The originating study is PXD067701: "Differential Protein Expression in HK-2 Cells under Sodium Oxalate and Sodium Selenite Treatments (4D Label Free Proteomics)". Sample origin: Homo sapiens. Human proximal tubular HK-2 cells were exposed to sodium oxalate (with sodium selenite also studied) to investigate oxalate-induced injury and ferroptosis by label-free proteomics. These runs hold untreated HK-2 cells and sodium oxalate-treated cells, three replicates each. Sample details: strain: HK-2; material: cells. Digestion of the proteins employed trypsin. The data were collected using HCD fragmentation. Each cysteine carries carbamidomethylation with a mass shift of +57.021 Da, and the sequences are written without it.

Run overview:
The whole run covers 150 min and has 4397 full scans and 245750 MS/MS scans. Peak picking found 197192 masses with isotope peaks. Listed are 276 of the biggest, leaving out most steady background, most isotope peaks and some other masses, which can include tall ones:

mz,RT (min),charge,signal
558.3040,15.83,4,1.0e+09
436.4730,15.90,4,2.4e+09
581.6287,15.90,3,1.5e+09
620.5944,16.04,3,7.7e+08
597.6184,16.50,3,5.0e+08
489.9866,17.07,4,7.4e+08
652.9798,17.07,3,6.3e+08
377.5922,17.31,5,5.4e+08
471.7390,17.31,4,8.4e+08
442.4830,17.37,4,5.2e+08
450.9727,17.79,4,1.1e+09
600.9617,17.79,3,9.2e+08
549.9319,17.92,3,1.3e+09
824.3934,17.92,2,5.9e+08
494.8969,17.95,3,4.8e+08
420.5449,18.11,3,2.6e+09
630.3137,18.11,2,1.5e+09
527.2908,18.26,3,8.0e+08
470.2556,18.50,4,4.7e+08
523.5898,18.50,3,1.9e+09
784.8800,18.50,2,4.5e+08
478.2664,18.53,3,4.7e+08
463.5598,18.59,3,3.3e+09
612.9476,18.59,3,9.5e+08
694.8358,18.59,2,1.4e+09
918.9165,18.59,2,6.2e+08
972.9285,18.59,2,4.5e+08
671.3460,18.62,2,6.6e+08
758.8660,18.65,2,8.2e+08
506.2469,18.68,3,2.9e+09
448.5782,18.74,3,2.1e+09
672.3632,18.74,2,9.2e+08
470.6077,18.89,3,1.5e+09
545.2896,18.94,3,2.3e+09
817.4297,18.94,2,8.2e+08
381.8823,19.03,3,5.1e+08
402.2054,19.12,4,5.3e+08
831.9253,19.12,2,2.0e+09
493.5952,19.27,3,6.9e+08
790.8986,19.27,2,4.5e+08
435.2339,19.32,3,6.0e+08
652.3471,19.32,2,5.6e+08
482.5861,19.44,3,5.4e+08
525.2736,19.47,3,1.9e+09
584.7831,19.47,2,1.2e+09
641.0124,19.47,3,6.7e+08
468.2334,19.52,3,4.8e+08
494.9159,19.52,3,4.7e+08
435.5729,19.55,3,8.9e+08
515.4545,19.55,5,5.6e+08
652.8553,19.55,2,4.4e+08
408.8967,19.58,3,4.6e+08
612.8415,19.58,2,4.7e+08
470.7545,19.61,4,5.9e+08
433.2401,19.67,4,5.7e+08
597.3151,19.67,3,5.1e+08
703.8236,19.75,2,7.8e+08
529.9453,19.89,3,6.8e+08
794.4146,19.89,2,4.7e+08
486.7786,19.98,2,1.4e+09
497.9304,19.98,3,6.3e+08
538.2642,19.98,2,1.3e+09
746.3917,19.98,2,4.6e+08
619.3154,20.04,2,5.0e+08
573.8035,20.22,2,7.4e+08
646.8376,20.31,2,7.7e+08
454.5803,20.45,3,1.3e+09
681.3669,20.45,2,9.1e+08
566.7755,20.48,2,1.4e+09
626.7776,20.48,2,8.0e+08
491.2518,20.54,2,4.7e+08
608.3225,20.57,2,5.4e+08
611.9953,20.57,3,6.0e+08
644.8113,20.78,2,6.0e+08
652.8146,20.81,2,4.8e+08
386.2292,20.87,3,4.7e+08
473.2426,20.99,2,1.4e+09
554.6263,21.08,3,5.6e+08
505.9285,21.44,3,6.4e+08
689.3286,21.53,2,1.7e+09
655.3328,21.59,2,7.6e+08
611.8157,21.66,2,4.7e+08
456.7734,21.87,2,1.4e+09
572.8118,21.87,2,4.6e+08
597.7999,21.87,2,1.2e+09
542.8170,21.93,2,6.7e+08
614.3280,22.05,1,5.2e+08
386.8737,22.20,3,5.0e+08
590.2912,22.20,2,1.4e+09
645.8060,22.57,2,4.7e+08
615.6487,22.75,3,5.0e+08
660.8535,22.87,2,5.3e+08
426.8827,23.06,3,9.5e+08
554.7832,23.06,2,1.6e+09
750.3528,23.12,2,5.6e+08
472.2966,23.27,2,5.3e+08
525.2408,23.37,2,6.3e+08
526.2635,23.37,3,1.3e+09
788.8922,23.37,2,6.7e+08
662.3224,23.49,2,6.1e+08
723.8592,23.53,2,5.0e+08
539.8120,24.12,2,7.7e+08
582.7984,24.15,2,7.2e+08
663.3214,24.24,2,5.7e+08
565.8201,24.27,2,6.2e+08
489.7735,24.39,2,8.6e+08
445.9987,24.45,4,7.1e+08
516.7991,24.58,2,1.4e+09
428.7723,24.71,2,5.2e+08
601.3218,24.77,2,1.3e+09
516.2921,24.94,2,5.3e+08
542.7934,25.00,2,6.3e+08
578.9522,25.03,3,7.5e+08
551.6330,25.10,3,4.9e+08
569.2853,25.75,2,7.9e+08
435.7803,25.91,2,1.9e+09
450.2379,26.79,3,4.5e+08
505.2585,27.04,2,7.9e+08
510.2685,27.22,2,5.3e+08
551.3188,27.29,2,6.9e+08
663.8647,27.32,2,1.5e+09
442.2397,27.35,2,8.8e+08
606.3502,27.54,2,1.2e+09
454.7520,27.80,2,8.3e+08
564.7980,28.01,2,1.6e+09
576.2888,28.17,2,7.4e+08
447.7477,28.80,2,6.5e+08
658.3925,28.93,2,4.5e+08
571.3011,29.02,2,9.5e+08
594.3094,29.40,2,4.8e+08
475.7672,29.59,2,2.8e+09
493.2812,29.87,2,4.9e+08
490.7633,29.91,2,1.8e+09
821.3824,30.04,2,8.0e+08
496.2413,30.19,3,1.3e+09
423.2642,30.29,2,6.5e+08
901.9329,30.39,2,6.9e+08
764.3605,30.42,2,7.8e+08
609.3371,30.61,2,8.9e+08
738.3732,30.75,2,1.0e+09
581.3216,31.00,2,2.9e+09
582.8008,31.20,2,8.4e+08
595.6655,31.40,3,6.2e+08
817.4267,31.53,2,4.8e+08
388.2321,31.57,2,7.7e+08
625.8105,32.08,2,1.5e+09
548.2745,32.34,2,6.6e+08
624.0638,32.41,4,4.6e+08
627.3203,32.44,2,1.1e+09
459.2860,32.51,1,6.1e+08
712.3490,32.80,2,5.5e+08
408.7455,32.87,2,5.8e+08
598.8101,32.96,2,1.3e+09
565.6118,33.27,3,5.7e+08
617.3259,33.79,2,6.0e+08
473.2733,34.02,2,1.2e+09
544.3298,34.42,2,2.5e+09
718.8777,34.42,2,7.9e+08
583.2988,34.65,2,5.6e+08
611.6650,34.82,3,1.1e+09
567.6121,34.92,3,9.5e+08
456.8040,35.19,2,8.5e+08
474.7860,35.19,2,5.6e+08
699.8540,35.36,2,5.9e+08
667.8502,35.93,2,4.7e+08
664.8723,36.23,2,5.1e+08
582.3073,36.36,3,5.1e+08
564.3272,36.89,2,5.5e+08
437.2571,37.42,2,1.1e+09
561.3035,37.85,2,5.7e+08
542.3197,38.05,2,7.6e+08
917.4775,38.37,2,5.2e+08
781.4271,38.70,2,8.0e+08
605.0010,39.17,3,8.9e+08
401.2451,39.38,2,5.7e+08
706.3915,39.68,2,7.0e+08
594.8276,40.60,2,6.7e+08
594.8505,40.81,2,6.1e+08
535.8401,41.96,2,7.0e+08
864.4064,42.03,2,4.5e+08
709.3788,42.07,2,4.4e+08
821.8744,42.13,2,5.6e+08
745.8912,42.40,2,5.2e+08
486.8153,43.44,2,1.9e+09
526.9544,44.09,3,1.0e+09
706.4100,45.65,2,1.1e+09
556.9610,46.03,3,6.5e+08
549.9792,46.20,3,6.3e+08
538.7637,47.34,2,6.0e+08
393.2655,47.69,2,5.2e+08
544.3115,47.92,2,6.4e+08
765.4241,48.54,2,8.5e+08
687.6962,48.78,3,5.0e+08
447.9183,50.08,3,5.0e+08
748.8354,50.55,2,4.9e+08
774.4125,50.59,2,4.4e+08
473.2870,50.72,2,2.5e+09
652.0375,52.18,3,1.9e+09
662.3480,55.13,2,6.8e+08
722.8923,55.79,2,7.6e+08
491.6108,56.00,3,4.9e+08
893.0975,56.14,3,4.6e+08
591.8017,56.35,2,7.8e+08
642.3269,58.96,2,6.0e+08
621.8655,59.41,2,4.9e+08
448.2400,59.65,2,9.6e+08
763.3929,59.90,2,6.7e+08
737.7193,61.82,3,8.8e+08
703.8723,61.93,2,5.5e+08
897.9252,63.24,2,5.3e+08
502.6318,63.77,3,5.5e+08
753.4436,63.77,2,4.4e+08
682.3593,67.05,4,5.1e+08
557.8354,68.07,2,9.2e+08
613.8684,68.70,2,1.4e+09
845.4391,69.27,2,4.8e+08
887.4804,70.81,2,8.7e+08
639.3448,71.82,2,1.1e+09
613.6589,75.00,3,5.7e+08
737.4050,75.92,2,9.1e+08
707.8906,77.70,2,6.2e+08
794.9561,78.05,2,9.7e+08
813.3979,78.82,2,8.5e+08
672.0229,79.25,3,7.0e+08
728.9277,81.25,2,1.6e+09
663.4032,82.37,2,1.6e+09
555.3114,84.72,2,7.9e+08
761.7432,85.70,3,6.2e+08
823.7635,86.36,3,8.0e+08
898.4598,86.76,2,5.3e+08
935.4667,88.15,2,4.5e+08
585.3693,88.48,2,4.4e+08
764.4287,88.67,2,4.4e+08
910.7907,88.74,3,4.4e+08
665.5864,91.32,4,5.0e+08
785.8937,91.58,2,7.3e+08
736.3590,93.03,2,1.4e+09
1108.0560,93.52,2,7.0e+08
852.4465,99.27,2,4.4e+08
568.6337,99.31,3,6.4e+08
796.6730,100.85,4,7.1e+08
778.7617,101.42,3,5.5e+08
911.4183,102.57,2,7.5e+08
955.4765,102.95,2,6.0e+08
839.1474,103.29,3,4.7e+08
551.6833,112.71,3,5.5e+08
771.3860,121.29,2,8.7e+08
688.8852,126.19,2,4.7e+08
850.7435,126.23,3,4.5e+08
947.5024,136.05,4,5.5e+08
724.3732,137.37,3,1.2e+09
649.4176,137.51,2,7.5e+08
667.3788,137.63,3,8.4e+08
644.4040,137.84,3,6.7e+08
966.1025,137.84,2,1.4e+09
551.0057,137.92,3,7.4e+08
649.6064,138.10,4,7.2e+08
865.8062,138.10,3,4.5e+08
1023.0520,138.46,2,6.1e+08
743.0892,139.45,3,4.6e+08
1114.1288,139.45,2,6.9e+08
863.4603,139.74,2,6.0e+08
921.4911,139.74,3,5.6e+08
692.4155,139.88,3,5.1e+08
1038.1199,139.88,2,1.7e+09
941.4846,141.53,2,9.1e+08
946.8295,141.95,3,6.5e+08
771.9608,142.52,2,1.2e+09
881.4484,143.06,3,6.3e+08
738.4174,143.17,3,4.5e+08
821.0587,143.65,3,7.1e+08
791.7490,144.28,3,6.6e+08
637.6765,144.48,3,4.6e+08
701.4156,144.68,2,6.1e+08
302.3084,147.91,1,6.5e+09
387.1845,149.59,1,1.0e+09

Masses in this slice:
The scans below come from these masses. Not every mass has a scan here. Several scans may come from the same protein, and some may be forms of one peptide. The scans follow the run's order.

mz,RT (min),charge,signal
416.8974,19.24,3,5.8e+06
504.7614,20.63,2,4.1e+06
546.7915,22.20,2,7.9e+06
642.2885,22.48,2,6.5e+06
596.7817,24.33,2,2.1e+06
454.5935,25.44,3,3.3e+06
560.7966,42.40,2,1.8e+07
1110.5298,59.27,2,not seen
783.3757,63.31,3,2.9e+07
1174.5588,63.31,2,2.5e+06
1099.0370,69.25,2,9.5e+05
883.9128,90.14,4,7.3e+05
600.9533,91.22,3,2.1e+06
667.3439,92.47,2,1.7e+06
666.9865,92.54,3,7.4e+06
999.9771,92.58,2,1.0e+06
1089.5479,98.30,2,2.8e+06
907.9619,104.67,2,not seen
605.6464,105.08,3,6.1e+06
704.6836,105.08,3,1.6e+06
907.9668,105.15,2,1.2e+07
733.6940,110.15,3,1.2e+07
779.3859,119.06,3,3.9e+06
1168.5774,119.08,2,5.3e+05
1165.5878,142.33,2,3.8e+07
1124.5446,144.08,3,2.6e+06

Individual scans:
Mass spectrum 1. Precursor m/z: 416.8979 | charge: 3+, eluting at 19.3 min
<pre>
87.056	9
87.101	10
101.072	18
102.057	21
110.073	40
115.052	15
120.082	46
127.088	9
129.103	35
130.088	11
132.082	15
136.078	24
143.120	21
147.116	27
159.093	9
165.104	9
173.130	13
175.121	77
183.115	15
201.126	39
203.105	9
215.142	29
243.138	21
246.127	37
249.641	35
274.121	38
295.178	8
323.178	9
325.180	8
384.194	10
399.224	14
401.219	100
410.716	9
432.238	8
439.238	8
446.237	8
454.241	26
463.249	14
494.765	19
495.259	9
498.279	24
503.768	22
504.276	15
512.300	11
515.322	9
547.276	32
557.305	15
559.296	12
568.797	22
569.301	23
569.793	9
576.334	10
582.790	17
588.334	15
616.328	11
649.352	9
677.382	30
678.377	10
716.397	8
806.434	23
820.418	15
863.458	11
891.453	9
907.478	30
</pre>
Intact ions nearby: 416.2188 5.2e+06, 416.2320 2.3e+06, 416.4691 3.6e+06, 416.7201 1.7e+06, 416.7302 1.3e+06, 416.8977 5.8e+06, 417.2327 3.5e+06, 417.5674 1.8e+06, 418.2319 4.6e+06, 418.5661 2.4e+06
Putative IDs:
1. IEVTETICKR, probability 99%
Assignments: y1 (175.12) | y3 (463.25) | y4 (576.33) | y5 (677.38) | y6 (806.43) | y7 (907.48) | y7++ (454.24) | b2 (243.14) | y8-H2O++ (494.77) | y8-NH3++ (495.26) | y9-H2O++ (559.30) | a2 (215.14) | imm E (102.06)

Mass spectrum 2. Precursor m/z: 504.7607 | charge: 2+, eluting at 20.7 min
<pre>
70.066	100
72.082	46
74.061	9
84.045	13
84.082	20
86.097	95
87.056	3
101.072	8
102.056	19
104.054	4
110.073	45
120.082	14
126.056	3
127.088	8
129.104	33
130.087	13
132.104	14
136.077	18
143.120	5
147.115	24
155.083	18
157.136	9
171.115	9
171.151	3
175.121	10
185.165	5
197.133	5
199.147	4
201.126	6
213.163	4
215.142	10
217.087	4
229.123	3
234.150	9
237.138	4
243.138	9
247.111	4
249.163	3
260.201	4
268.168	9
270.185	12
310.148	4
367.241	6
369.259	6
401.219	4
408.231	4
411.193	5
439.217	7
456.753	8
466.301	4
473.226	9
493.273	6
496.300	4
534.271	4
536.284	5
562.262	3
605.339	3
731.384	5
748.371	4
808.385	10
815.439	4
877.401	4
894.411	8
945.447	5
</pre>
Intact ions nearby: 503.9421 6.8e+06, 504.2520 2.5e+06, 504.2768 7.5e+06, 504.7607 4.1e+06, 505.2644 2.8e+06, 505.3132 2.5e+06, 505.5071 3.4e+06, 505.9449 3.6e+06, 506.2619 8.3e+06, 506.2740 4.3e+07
Putative IDs: no peptide assigned

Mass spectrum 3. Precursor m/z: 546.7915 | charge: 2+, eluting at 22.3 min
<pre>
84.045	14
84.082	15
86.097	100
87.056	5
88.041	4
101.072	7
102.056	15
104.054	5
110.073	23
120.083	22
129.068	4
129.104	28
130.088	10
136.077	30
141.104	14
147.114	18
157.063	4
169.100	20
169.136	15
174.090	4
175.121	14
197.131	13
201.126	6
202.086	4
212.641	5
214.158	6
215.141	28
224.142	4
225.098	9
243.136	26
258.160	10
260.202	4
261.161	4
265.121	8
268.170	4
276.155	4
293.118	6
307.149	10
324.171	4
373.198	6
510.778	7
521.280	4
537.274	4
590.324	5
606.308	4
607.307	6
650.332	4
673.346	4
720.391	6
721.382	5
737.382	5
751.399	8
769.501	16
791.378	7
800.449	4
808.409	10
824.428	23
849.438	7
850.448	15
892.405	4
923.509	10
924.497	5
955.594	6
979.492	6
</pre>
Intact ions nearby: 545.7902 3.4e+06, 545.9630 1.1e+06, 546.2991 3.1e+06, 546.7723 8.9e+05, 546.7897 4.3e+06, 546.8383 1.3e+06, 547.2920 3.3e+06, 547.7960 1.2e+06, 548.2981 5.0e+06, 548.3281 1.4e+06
Compared with scan 1, this peptide measures about 156.10 Da lighter. Recurring here: that scan's b2. Shifted by that mass: that scan's y3 to 307.15 (y2 here), y5 to 521.28 (y4 here), y6 to 650.33 (y5 here).
Putative IDs:
1. IEVTETICK, probability 99%
Assignments: y1 (147.11) | y2 (307.15) | y4 (521.28) | y5 (650.33) | y7 (850.45) | y8 (979.49) | b2 (243.14) | b6 (673.35) | y1-H2O (129.10) | y1-NH3 (130.09) | a2 (215.14) | imm E-H2O (84.05) | imm K-NH3 (84.08) | imm L/I (86.10) | imm E (102.06)

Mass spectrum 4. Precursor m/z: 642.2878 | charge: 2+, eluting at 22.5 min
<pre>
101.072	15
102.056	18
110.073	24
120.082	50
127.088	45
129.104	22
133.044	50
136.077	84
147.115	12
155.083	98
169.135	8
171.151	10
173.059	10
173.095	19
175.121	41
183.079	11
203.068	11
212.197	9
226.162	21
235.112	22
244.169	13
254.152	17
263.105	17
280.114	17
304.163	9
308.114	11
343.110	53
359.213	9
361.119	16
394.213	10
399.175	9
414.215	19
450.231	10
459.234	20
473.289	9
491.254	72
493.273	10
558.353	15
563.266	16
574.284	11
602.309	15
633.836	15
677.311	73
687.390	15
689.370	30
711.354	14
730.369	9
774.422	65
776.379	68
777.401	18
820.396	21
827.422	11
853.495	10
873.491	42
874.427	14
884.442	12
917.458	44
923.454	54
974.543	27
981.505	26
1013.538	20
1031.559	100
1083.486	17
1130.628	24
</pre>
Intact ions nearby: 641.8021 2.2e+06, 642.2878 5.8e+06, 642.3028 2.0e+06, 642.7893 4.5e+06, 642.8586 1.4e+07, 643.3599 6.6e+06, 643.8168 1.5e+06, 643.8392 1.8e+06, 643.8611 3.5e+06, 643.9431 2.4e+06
Putative IDs:
1. EACFVNCVER, probability 99%
Assignments: y1 (175.12) | y2 (304.16) | y4 (563.27) | y5 (677.31) | y6 (776.38) | y7 (923.45) | y8 (1083.49) | b3 (361.12) | b2-H2O (183.08) | b3-H2O (343.11) | a1 (102.06) | a2 (173.10) | imm F (120.08) | imm C(cam) (133.04)

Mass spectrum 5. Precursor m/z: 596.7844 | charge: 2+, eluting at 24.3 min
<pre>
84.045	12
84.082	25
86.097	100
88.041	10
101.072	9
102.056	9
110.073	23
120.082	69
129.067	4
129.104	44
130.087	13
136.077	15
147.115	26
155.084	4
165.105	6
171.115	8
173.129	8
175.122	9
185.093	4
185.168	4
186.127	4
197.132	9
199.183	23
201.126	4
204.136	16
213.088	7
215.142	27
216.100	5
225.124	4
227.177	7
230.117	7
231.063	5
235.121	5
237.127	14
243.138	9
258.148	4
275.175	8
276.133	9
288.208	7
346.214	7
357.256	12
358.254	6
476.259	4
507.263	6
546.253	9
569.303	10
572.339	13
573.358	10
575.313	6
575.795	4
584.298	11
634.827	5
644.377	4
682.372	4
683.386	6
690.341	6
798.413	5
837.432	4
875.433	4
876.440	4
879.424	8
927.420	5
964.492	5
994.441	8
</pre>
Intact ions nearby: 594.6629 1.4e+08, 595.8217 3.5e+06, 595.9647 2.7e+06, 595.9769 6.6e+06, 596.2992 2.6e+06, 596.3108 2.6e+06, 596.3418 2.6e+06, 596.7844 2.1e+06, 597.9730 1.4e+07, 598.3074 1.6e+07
Putative IDs:
1. TPDSGCVLGMR, probability 75%
Assignments: y1 (175.12) | y4 (476.26) | y8 (879.42) | y9 (994.44) | y10++ (546.25) | a2 (171.12) | imm L/I (86.10) | imm D (88.04)

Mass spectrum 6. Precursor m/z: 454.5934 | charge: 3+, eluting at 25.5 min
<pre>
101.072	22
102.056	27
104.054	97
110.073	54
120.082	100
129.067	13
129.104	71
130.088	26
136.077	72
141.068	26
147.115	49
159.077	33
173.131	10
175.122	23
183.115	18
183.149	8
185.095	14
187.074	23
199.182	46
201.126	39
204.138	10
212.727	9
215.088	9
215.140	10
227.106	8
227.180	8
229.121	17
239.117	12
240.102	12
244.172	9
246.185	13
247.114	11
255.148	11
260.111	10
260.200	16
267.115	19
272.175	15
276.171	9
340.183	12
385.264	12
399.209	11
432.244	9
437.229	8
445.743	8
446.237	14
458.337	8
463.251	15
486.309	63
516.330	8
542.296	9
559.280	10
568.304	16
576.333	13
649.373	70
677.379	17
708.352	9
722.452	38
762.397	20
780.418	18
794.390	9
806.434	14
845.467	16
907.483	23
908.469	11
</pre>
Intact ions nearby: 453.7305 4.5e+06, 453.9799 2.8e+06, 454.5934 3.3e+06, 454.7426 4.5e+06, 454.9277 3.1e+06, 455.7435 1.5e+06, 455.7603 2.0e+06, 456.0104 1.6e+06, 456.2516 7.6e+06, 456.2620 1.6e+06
Against scan 1, this peptide measures about 113.09 Da heavier. Recurring here: that scan's y1, y3, y4, y5, y6 and y7.
Putative IDs:
1. LIEVTETICKR, probability 90%
Assignments: y1 (175.12) | y3 (463.25) | y4 (576.33) | y5 (677.38) | y6 (806.43) | y7 (907.48) | y9++ (568.30) | b2 (227.18) | a2 (199.18) | imm E (102.06)

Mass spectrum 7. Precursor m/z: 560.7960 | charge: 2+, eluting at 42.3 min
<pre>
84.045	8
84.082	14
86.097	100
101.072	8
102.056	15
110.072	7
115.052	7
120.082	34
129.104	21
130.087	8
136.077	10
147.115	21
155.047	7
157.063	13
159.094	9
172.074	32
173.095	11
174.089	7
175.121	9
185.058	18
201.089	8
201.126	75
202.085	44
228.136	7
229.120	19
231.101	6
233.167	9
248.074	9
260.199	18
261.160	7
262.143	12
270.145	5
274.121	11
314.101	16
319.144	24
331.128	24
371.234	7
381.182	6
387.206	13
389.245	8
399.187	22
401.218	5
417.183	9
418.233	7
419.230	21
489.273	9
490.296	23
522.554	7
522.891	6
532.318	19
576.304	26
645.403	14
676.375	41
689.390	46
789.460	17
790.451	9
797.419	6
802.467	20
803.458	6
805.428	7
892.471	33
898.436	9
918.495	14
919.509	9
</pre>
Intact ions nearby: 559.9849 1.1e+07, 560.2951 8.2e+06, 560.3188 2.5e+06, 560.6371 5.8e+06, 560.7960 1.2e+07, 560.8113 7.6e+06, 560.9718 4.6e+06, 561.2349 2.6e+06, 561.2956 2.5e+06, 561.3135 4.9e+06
Putative IDs:
1. DISCILGTGGK, probability 98%
Assignments: y1 (147.12) | y3 (261.16) | y5 (419.23) | y6 (532.32) | y7 (645.40) | y8 (805.43) | y9 (892.47) | b2 (229.12) | y1-H2O (129.10) | y1-NH3 (130.09) | y5-H2O (401.22) | a2 (201.13) | imm K-NH3 (84.08) | imm L/I (86.10)
Probably mixed in: SNELWTEIK [z=2] - b2 (202.09) | y2 (260.20) | b3 (331.13) | y3 (389.25) | y4 (490.30) | y5 (676.38) | y6 (789.46)

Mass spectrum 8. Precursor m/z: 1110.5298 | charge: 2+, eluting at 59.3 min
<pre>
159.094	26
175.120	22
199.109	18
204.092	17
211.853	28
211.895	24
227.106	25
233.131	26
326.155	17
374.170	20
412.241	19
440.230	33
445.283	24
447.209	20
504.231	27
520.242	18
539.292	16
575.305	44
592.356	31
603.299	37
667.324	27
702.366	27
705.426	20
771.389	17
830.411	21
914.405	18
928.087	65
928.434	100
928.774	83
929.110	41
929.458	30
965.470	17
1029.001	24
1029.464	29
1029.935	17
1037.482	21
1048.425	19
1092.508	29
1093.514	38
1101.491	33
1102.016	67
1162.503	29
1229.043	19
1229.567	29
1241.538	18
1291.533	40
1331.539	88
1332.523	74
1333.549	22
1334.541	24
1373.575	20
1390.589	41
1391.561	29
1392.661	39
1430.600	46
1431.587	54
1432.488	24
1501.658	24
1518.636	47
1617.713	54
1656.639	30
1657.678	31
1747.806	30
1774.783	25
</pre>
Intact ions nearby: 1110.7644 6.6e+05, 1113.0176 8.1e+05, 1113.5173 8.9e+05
Putative IDs:
1. YPWGVVQVENENHCDFVK, probability 99%
Assignments: y9 (1162.50) | y10 (1291.53) | y11 (1390.59) | y12 (1518.64) | y13 (1617.71) | y17++ (1029.00) | b3 (447.21) | b4 (504.23) | b5 (603.30) | b6 (702.37) | b7 (830.41) | b15++ (914.41) | b17++ (1037.48) | y11-NH3 (1373.58) | y12-NH3 (1501.66) | a2 (233.13) | a5 (575.31) | precursor-H2O++ (1101.49) | precursor-NH3++ (1102.02) | int. PWGV (440.23) | imm W (159.09)

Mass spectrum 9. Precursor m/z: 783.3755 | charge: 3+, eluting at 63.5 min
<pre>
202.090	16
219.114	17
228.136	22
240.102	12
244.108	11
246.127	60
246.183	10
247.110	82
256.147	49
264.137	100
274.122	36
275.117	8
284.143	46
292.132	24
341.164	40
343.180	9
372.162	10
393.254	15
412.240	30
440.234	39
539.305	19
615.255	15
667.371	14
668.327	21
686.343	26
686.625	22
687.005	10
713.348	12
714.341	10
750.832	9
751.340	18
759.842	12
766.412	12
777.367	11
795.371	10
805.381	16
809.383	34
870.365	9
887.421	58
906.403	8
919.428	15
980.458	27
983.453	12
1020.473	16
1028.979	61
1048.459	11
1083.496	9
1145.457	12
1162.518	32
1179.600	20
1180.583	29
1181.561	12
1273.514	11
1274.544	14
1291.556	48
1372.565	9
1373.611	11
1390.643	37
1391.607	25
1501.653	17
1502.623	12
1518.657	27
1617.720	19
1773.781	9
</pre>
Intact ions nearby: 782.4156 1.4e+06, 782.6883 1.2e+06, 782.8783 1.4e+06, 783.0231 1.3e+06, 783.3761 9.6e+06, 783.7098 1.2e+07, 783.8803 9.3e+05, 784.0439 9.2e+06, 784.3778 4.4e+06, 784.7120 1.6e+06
Against scan 8, the neutral mass is about 128.06 Da heavier. Shared peaks include that scan's y9, y10, y12, y13 and y17++.
Putative IDs:
1. QYPWGVVQVENENHCDFVK, probability 99%
Assignments: y2 (246.18) | y3 (393.25) | y6 (805.38) | y7 (919.43) | y8 (1048.46) | y9 (1162.52) | y10 (1291.56) | y11 (1390.64) | y12 (1518.66) | y12++ (759.84) | y13 (1617.72) | y13++ (809.38) | y15++ (887.42) | y16++ (980.46) | y17++ (1028.98) | b2 (292.13) | y4-NH3++ (246.13) | y9-NH3 (1145.46) | y10-H2O (1273.51) | y10-NH3 (1274.54) | y11-NH3 (1373.61) | y12-NH3 (1501.65) | y12-H2O++ (750.83) | y12-NH3++ (751.34) | y17-NH3++ (1020.47) | b2-H2O (274.12) | b3-NH3 (372.16) | b5-NH3 (615.26) | b6-H2O (713.35) | b6-NH3 (714.34) | a2 (264.14) | precursor-H2O+++ (777.37) | int. VQ (228.14) | int. WG (244.11) | int. PW-CO (256.15) | int. PW (284.14) | int. PWG (341.16) | int. WGV (343.18) | int. PWGV (440.23) | int. PWGVV (539.31)

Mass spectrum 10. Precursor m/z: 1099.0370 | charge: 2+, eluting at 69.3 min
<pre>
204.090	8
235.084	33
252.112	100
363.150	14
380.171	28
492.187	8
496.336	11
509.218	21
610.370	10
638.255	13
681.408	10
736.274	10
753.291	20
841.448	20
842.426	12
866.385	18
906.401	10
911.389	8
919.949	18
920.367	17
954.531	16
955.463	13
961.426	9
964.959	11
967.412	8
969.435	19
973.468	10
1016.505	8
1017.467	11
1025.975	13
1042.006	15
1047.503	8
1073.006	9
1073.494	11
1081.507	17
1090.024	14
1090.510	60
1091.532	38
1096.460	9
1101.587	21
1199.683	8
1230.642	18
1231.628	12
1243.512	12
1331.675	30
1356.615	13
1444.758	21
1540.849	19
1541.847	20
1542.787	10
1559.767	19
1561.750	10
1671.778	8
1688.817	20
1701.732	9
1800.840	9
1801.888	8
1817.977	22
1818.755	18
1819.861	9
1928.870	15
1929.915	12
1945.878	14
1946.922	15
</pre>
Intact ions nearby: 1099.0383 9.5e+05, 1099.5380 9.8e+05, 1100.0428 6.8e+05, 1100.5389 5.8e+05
Putative IDs:
1. NHQEEDLTEFLCANHVLK, probability 99%
Assignments: y4 (496.34) | y5 (610.37) | y6 (681.41) | y7 (841.45) | y8 (954.53) | y9 (1101.59) | y10 (1230.64) | y11 (1331.68) | y12 (1444.76) | y13 (1559.77) | y14 (1688.82) | y16++ (973.47) | y17++ (1042.01) | b2 (252.11) | b3 (380.17) | b4 (509.22) | b5 (638.26) | b6 (753.29) | b7 (866.39) | b8 (967.41) | b9 (1096.46) | b10 (1243.51) | b11 (1356.62) | b14 (1701.73) | b16++ (969.44) | b17++ (1025.98) | y13-NH3 (1542.79) | y14-NH3 (1671.78) | y15-NH3 (1800.84) | y16-NH3 (1928.87) | y16-NH3++ (964.96) | b2-NH3 (235.08) | b3-NH3 (363.15) | b4-NH3 (492.19) | b15-NH3++ (911.39) | b17-NH3++ (1017.47) | precursor-H2O++ (1090.02) | precursor-NH3++ (1090.51)

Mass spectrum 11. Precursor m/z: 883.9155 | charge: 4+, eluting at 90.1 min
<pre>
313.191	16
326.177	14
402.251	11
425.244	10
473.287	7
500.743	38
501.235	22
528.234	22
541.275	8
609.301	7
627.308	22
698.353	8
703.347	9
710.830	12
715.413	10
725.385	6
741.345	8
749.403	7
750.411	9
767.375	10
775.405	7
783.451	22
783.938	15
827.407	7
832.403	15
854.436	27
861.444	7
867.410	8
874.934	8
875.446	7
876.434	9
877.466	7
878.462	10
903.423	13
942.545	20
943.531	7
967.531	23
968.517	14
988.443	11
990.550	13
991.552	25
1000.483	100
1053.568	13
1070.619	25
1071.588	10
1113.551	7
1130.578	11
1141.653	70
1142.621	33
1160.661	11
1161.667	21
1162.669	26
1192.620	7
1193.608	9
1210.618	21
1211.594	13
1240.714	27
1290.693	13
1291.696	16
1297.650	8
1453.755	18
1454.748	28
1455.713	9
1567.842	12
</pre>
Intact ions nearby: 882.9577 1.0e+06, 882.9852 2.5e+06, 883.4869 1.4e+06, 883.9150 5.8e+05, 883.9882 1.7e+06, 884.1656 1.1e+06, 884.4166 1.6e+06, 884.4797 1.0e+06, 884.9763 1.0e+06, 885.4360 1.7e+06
Putative IDs:
1. IPQDSIAEIYNQCEEQGMESPLPAEDDNAIR, probability 90%
Assignments: y4 (473.29) | y6 (703.35) | y7 (832.40) | y8 (903.42) | y9 (1000.48) | y9++ (500.74) | y10 (1113.55) | y11 (1210.62) | y12 (1297.65) | b5 (541.28) | b7 (725.39) | b8 (854.44) | b9 (967.53) | b10 (1130.58) | y11-H2O (1192.62) | y11-NH3 (1193.61)

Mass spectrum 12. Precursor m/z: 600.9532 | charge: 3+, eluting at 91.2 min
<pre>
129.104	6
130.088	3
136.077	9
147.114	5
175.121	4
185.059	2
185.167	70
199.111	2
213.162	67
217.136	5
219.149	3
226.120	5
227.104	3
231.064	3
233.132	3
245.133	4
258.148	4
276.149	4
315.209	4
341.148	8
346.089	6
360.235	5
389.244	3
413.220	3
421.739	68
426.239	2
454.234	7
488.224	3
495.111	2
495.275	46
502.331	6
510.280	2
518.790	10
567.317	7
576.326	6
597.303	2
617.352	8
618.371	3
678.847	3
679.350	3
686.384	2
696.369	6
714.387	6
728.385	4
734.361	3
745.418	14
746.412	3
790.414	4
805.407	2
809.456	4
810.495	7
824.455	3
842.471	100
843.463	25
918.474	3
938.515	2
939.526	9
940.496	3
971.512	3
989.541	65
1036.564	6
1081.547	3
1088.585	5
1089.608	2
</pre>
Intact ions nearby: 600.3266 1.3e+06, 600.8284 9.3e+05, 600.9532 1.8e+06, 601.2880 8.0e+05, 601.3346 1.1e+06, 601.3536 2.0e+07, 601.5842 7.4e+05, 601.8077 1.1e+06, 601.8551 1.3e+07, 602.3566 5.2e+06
Putative IDs:
1. DDDVFQYLAHTYASR, probability 85%
Assignments: y1 (175.12) | y5 (597.30) | y6 (734.36) | y7 (805.41) | y8 (918.47) | y9 (1081.55) | y11++ (678.85) | y12++ (728.39) | b2 (231.06) | b3 (346.09) | imm Y (136.08) | y11++ isotope (679.35)

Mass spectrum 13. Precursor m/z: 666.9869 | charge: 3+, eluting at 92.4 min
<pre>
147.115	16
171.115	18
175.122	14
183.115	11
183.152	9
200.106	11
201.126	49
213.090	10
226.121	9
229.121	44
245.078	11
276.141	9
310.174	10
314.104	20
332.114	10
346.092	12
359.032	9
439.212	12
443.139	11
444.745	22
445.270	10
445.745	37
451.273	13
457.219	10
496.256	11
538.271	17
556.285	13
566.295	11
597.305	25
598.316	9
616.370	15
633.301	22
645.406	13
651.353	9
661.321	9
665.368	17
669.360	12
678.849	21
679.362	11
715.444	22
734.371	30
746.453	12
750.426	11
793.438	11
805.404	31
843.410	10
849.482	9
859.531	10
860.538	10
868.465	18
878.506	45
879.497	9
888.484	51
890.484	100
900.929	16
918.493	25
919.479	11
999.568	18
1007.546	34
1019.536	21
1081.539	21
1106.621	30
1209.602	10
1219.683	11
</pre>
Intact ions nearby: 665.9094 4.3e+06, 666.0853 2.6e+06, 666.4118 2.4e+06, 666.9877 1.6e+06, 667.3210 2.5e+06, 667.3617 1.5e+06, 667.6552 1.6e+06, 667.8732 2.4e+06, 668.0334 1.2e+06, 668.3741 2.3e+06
Compared with scan 12, the neutral mass is about 198.10 Da heavier. Recurring here: that scan's y1, y5, y6, y7, y8, y9 and y11++.
Putative IDs:
1. TPDDDVFQYLAHTYASR, probability 99%
Assignments: y1 (175.12) | y4 (496.26) | y5 (597.31) | y6 (734.37) | y7 (805.40) | y8 (918.49) | y9 (1081.54) | y10 (1209.60) | y11++ (678.85) | y14++ (843.41) | y15++ (900.93) | y16+++ (633.30) | a2 (171.12) | precursor-NH3+++ (661.32)

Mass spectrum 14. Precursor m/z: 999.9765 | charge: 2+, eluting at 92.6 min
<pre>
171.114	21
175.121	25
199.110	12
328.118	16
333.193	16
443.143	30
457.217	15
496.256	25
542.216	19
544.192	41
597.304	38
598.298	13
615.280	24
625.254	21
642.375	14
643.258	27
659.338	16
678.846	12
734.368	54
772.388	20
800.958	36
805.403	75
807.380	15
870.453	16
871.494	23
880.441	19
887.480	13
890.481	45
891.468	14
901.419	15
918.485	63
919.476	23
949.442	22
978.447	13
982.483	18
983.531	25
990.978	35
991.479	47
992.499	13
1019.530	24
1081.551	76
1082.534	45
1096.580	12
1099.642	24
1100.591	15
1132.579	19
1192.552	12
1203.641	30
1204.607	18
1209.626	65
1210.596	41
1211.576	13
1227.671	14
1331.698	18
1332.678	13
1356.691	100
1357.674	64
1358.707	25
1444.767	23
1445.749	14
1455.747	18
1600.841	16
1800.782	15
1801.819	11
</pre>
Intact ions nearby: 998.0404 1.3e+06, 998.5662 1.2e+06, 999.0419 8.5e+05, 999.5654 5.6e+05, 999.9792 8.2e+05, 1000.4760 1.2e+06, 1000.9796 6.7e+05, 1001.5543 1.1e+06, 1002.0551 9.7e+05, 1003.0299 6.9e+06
Same neutral mass as scan 13, at another charge and at about the same time. Recurring here: that scan's y4, y5, y6, y7, y8, y9, y10 and y11++.
Putative IDs:
1. TPDDDVFQYLAHTYASR, probability 99%
Assignments: y1 (175.12) | y3 (333.19) | y4 (496.26) | y5 (597.30) | y6 (734.37) | y7 (805.40) | y8 (918.49) | y9 (1081.55) | y10 (1209.63) | y11 (1356.69) | y11++ (678.85) | y12 (1455.75) | y16++ (949.44) | b2 (199.11) | b5 (544.19) | b6 (643.26) | b6-H2O (625.25) | a2 (171.11) | precursor-H2O++ (990.98) | precursor-NH3++ (991.48) | int. PDD (328.12) | int. PDDD (443.14) | int. PDDDV (542.22)

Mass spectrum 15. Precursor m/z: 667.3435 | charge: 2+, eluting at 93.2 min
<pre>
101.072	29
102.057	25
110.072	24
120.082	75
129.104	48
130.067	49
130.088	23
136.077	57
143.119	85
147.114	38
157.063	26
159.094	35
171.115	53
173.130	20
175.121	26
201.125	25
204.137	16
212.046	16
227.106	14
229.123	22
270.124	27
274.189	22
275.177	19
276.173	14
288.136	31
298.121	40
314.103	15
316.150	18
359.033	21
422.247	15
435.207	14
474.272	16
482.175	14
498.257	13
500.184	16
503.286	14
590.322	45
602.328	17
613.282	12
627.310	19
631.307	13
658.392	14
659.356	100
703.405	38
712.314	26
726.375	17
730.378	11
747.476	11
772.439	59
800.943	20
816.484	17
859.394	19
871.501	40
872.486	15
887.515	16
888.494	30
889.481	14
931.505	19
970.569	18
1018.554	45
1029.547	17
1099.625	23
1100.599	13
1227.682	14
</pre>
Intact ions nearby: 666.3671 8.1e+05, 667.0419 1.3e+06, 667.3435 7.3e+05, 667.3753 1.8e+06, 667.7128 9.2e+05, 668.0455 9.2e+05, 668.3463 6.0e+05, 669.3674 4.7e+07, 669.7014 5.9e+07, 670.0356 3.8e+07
Putative IDs:
1. EWSDLLSDLQK, probability 99%
Assignments: y1 (147.11) | y2 (275.18) | y4 (503.29) | y5 (590.32) | y6 (703.41) | y7 (816.48) | y8 (931.51) | y9 (1018.55) | y1-H2O (129.10) | y1-NH3 (130.09) | b2-H2O (298.12) | b4-H2O (500.18) | a1 (102.06) | a2 (288.14) | imm Q (101.07) | imm W (159.09)

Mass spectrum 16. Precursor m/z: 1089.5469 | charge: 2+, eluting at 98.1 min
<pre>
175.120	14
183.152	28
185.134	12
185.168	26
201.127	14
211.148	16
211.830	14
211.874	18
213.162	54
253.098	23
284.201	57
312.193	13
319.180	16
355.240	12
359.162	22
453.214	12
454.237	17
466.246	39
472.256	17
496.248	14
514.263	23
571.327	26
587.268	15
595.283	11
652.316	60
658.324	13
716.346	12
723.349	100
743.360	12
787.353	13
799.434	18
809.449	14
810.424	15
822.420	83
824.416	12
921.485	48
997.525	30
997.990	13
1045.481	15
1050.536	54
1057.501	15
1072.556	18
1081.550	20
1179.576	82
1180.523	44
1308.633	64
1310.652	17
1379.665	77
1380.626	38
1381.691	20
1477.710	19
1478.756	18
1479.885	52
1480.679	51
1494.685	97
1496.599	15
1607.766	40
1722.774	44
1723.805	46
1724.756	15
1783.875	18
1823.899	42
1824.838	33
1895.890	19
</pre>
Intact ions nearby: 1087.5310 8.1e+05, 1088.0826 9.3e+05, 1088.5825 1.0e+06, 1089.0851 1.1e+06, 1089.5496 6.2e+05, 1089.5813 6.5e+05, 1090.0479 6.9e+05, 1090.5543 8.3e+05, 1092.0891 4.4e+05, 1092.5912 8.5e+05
Putative IDs:
1. VLAATDLDAEEEVVAGEFGSR, probability 99%
Assignments: y1 (175.12) | y3 (319.18) | y4 (466.25) | y5 (595.28) | y6 (652.32) | y7 (723.35) | y8 (822.42) | y9 (921.49) | y10 (1050.54) | y11 (1179.58) | y12 (1308.63) | y13 (1379.67) | y14 (1494.69) | y15 (1607.77) | y16 (1722.77) | b2 (213.16) | b3 (284.20) | b4 (355.24) | b8 (799.43) | a2 (185.17) | int. AATD (359.16)

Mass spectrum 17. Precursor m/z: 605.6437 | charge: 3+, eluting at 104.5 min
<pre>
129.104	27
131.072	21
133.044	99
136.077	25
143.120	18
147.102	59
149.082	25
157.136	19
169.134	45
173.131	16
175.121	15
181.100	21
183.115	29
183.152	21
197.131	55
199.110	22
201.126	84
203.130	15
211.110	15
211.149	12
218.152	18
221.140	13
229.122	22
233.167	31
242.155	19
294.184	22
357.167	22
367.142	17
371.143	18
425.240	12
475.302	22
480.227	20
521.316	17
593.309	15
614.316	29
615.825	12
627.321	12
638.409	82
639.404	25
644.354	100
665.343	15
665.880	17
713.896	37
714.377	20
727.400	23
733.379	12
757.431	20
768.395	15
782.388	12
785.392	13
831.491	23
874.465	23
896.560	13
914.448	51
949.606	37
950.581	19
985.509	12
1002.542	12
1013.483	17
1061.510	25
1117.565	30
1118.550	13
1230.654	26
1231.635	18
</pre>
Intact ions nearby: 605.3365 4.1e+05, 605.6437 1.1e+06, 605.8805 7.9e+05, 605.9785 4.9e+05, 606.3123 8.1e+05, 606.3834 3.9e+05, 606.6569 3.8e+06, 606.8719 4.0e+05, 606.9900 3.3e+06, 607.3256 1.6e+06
Putative IDs:
1. EVCPVLDQFLCHVAK, probability 99%
Assignments: y2 (218.15) | y5 (614.32) | y6 (727.40) | y7 (874.47) | y8 (1002.54) | y9 (1117.57) | y10 (1230.65) | y10++ (615.83) | y11++ (665.34) | y12++ (713.90) | b2 (229.12) | y1-H2O (129.10) | y8-NH3 (985.51) | y13-NH3++ (785.39) | b2-H2O (211.11) | b3-H2O (371.14) | a2 (201.13) | imm C(cam) (133.04)

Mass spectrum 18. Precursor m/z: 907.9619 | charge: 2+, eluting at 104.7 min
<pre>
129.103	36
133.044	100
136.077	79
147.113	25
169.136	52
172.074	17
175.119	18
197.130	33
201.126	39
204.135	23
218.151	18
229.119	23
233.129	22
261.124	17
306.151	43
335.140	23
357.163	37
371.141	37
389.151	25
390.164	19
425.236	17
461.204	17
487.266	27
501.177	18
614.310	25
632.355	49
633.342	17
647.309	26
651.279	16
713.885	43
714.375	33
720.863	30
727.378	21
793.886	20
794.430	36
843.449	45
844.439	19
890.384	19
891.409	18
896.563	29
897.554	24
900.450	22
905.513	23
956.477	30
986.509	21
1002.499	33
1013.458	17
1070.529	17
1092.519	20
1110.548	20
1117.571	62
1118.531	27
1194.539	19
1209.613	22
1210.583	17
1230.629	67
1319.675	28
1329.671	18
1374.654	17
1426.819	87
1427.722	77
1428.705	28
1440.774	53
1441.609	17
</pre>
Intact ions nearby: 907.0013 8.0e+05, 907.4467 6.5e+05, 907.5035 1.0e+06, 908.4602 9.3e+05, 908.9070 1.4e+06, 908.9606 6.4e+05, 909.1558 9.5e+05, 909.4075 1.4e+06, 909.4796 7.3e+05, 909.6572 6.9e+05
The same neutral mass as scan 17, in a different charge state and at about the same time. Shared peaks include that scan's b2, y2, y5, y10 and y12++.
Putative IDs:
1. EVCPVLDQFLCHVAK, probability 99%
Assignments: y1 (147.11) | y2 (218.15) | y5 (614.31) | y10 (1230.63) | y12++ (713.89) | y13++ (793.89) | b2 (229.12) | b3 (389.15) | y1-H2O (129.10) | b3-H2O (371.14) | a2 (201.13) | imm C(cam) (133.04)

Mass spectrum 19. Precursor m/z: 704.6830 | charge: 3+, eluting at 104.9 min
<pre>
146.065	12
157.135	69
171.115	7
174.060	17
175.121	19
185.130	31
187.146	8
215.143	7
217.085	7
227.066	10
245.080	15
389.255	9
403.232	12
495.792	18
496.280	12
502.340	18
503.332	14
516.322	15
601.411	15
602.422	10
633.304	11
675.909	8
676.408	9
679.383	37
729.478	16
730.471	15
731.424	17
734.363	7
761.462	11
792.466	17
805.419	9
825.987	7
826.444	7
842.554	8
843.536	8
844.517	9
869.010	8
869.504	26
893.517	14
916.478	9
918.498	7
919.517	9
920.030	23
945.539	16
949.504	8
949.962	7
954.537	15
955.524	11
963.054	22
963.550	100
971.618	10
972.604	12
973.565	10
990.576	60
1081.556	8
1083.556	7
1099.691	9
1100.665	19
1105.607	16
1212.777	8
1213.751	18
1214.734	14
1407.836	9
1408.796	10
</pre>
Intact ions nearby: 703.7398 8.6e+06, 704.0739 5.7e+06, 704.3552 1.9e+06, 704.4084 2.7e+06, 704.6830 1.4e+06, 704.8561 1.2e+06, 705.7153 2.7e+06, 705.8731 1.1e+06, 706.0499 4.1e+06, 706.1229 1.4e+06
Putative IDs:
1. LTPDDDVFQYLAHTYASR, probability 35%
Assignments: y1 (175.12) | y6 (734.36) | y9 (1081.56) | b2 (215.14) | a2 (187.15)

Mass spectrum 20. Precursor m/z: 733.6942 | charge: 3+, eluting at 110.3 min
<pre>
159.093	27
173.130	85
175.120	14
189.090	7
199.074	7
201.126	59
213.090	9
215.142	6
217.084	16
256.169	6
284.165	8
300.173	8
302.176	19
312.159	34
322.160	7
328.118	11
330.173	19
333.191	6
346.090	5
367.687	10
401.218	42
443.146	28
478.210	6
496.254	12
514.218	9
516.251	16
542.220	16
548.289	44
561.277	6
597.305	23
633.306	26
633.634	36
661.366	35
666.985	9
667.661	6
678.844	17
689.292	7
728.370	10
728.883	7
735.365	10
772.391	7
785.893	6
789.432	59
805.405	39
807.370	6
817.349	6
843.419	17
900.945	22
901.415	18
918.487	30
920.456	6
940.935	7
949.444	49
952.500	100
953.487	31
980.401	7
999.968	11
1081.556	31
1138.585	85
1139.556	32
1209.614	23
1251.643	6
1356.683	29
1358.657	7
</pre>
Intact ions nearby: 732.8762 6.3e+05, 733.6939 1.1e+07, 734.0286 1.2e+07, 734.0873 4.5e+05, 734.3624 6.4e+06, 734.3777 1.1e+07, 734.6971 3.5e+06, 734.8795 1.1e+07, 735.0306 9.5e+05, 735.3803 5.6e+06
Compared with scan 13, this peptide measures about 200.12 Da heavier. The peaks in common include scan 13's y5, y7, y8, y9, y10, y11++, y14++ and y16+++.
Putative IDs:
1. SLTPDDDVFQYLAHTYASR, probability 99%
Assignments: y1 (175.12) | y3 (333.19) | y4 (496.25) | y5 (597.31) | y6++ (367.69) | y7 (805.41) | y8 (918.49) | y9 (1081.56) | y10 (1209.61) | y11 (1356.68) | y11++ (678.84) | y12++ (728.37) | y13++ (785.89) | y14++ (843.42) | y16++ (949.44) | y16+++ (633.31) | y17++ (999.97) | y17+++ (666.99) | b2 (201.13) | b3 (302.18) | y16-NH3++ (940.94) | b3-H2O (284.17) | a2 (173.13) | int. PDD (328.12) | int. DDD (346.09) | int. PDDD (443.15)

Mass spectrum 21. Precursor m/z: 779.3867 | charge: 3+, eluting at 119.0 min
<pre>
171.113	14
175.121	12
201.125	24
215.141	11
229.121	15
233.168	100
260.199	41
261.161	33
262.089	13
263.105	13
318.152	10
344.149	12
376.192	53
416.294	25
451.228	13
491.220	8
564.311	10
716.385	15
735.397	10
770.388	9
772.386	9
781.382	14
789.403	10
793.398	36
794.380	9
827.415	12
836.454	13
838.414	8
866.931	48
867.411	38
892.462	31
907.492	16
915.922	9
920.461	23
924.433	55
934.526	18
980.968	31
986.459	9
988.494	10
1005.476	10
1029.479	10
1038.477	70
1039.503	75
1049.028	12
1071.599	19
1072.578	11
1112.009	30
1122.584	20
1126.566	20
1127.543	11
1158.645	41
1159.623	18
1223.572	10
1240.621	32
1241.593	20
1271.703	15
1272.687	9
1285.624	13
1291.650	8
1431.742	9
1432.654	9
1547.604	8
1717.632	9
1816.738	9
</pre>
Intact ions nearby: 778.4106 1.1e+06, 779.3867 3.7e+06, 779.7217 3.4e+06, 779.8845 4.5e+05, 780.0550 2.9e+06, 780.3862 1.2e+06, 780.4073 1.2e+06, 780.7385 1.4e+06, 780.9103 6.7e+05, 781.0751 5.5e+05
Putative IDs:
1. IFDLDGDECLSHEEFLGVLK, probability 99%
Assignments: y2 (260.20) | y4 (416.29) | y8 (934.53) | y9 (1071.60) | y10 (1158.65) | y11 (1271.70) | y12 (1431.74) | y12++ (716.39) | y14++ (838.41) | y15++ (866.93) | y16++ (924.43) | y17++ (980.97) | y18++ (1038.48) | y19++ (1112.01) | b2 (261.16) | b3 (376.19) | y13-NH3++ (772.39) | y16-NH3++ (915.92) | y18-H2O++ (1029.48) | a2 (233.17) | int. LG (171.11) | int. LS (201.13) | int. DL (229.12) | int. FD (263.11) | int. DLD (344.15) | int. FDLD (491.22)

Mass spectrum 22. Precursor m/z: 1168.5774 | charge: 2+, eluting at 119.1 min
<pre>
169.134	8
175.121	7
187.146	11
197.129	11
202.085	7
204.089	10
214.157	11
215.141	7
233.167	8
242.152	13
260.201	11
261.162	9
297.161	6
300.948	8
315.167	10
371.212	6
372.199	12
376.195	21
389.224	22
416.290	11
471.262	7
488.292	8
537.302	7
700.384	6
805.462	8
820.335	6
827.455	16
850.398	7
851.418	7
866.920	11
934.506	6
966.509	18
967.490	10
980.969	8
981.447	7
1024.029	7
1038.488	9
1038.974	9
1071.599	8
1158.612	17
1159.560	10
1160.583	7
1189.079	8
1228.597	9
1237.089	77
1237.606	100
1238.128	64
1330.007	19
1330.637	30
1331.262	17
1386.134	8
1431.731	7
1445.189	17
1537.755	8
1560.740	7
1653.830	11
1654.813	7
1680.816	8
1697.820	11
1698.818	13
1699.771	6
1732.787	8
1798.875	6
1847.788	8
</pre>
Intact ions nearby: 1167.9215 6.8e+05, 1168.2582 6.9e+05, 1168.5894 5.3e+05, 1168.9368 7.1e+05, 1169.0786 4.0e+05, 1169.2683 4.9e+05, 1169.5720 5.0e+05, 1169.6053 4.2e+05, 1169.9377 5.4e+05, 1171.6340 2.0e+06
Same neutral mass as scan 21, at another charge and at about the same time. Recurring here: that scan's b3, y2, y4, y9, y12, y15++, y17++ and y18++.
Putative IDs:
1. IFDLDGDECLSHEEFLGVLK, probability 90%
Assignments: y2 (260.20) | y4 (416.29) | y9 (1071.60) | y10 (1158.61) | y12 (1431.73) | y15 (1732.79) | y15++ (866.92) | y17++ (980.97) | y18++ (1038.49) | b2 (261.16) | b3 (376.20) | b18++ (1038.97) | b4-H2O (471.26) | a2 (233.17) | precursor-H2O++ (1159.56)

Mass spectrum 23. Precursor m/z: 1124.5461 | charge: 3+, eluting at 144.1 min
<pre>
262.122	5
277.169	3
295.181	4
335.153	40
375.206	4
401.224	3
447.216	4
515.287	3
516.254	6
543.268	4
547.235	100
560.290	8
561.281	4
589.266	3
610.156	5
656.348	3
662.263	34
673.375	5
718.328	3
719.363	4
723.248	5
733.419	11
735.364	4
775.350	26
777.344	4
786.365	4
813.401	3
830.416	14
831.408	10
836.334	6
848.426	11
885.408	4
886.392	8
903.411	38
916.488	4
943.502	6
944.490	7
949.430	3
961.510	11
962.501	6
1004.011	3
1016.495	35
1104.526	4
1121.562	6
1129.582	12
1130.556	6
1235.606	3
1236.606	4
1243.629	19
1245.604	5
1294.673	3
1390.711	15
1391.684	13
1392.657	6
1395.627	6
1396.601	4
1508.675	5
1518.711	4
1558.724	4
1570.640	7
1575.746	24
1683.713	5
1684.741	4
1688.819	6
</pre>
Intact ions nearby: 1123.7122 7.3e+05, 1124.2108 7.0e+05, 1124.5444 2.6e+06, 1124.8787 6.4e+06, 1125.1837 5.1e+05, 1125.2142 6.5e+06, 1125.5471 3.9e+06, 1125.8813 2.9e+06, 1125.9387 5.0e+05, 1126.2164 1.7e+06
Putative IDs:
1. ELGFSSNLLCSSCDLLGQFNLLQLDPDCR, probability 99%
Assignments: y2 (335.15) | y4 (547.24) | y5 (662.26) | y6 (775.35) | y7 (903.41) | y8 (1016.50) | y9 (1129.58) | y10 (1243.63) | y11 (1390.71) | b8 (848.43) | b9 (961.51) | y7-H2O (885.41) | y7-NH3 (886.39) | b5-H2O (516.25) | b8-H2O (830.42) | b8-NH3 (831.41) | b9-H2O (943.50) | b9-NH3 (944.49) | b10-NH3 (1104.53) | int. FN (262.12) | int. FNL (375.21)

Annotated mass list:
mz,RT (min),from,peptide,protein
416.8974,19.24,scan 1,IEVTETICKR,CNPY3
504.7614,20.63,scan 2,unassigned,-
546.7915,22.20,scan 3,IEVTETICK,CNPY3
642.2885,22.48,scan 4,EACFVNCVER,TIMM8A
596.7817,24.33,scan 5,TPDSGCVLGMR (uncertain),"PFKM, if the peptide is right"
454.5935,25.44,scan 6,LIEVTETICKR,CNPY3
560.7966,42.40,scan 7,DISCILGTGGK,NUP107
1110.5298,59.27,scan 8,YPWGVVQVENENHCDFVK,SEPTIN11 (or a close relative)
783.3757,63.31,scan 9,QYPWGVVQVENENHCDFVK,SEPTIN11 (or a close relative)
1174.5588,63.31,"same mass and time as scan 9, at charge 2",QYPWGVVQVENENHCDFVK,SEPTIN11 (or a close relative)
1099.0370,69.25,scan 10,NHQEEDLTEFLCANHVLK,CNPY3
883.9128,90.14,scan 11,IPQDSIAEIYNQCEEQGMESPLPAEDDNAIR,NUP107
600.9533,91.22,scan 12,DDDVFQYLAHTYASR,CPM
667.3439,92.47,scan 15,EWSDLLSDLQK,PFKM
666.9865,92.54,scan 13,TPDDDVFQYLAHTYASR,CPM
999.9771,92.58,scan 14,TPDDDVFQYLAHTYASR,CPM
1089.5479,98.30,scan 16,VLAATDLDAEEEVVAGEFGSR,ERCC3
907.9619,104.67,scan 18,EVCPVLDQFLCHVAK,PPP4R2
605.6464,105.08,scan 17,EVCPVLDQFLCHVAK,PPP4R2
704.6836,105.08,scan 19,LTPDDDVFQYLAHTYASR (only a guess),"CPM, if the peptide is right"
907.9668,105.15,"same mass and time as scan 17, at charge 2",EVCPVLDQFLCHVAK,PPP4R2
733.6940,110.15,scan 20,SLTPDDDVFQYLAHTYASR,CPM
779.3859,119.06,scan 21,IFDLDGDECLSHEEFLGVLK,MICU2
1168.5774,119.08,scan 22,IFDLDGDECLSHEEFLGVLK,MICU2
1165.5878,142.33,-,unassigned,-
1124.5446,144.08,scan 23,ELGFSSNLLCSSCDLLGQFNLLQLDPDCR,SELENOF

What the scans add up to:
- Scans 1, 3, 6 and 10: 4 peptides of Protein canopy homolog 3 (CNPY3, Q9BT09). These scans cover residues 96-106 and 183-200 of its 278 residues.
- Scans 7 and 11: 2 peptides of Nuclear pore complex protein Nup107 (NUP107, P57740). These scans cover residues 75-85 and 715-745 of its 925 residues.
- Scans 8 and 9: 2 peptides of Septin-11 (SEPTIN11, Q9NVA2). These scans cover residues 254-272 of its 429 residues. Each could also come from a close relative.
- Scans 12, 13, 14 and 20: 3 peptides of Carboxypeptidase M (CPM, P14384). These scans cover residues 214-232 of its 443 residues. Scan 19 may belong here too.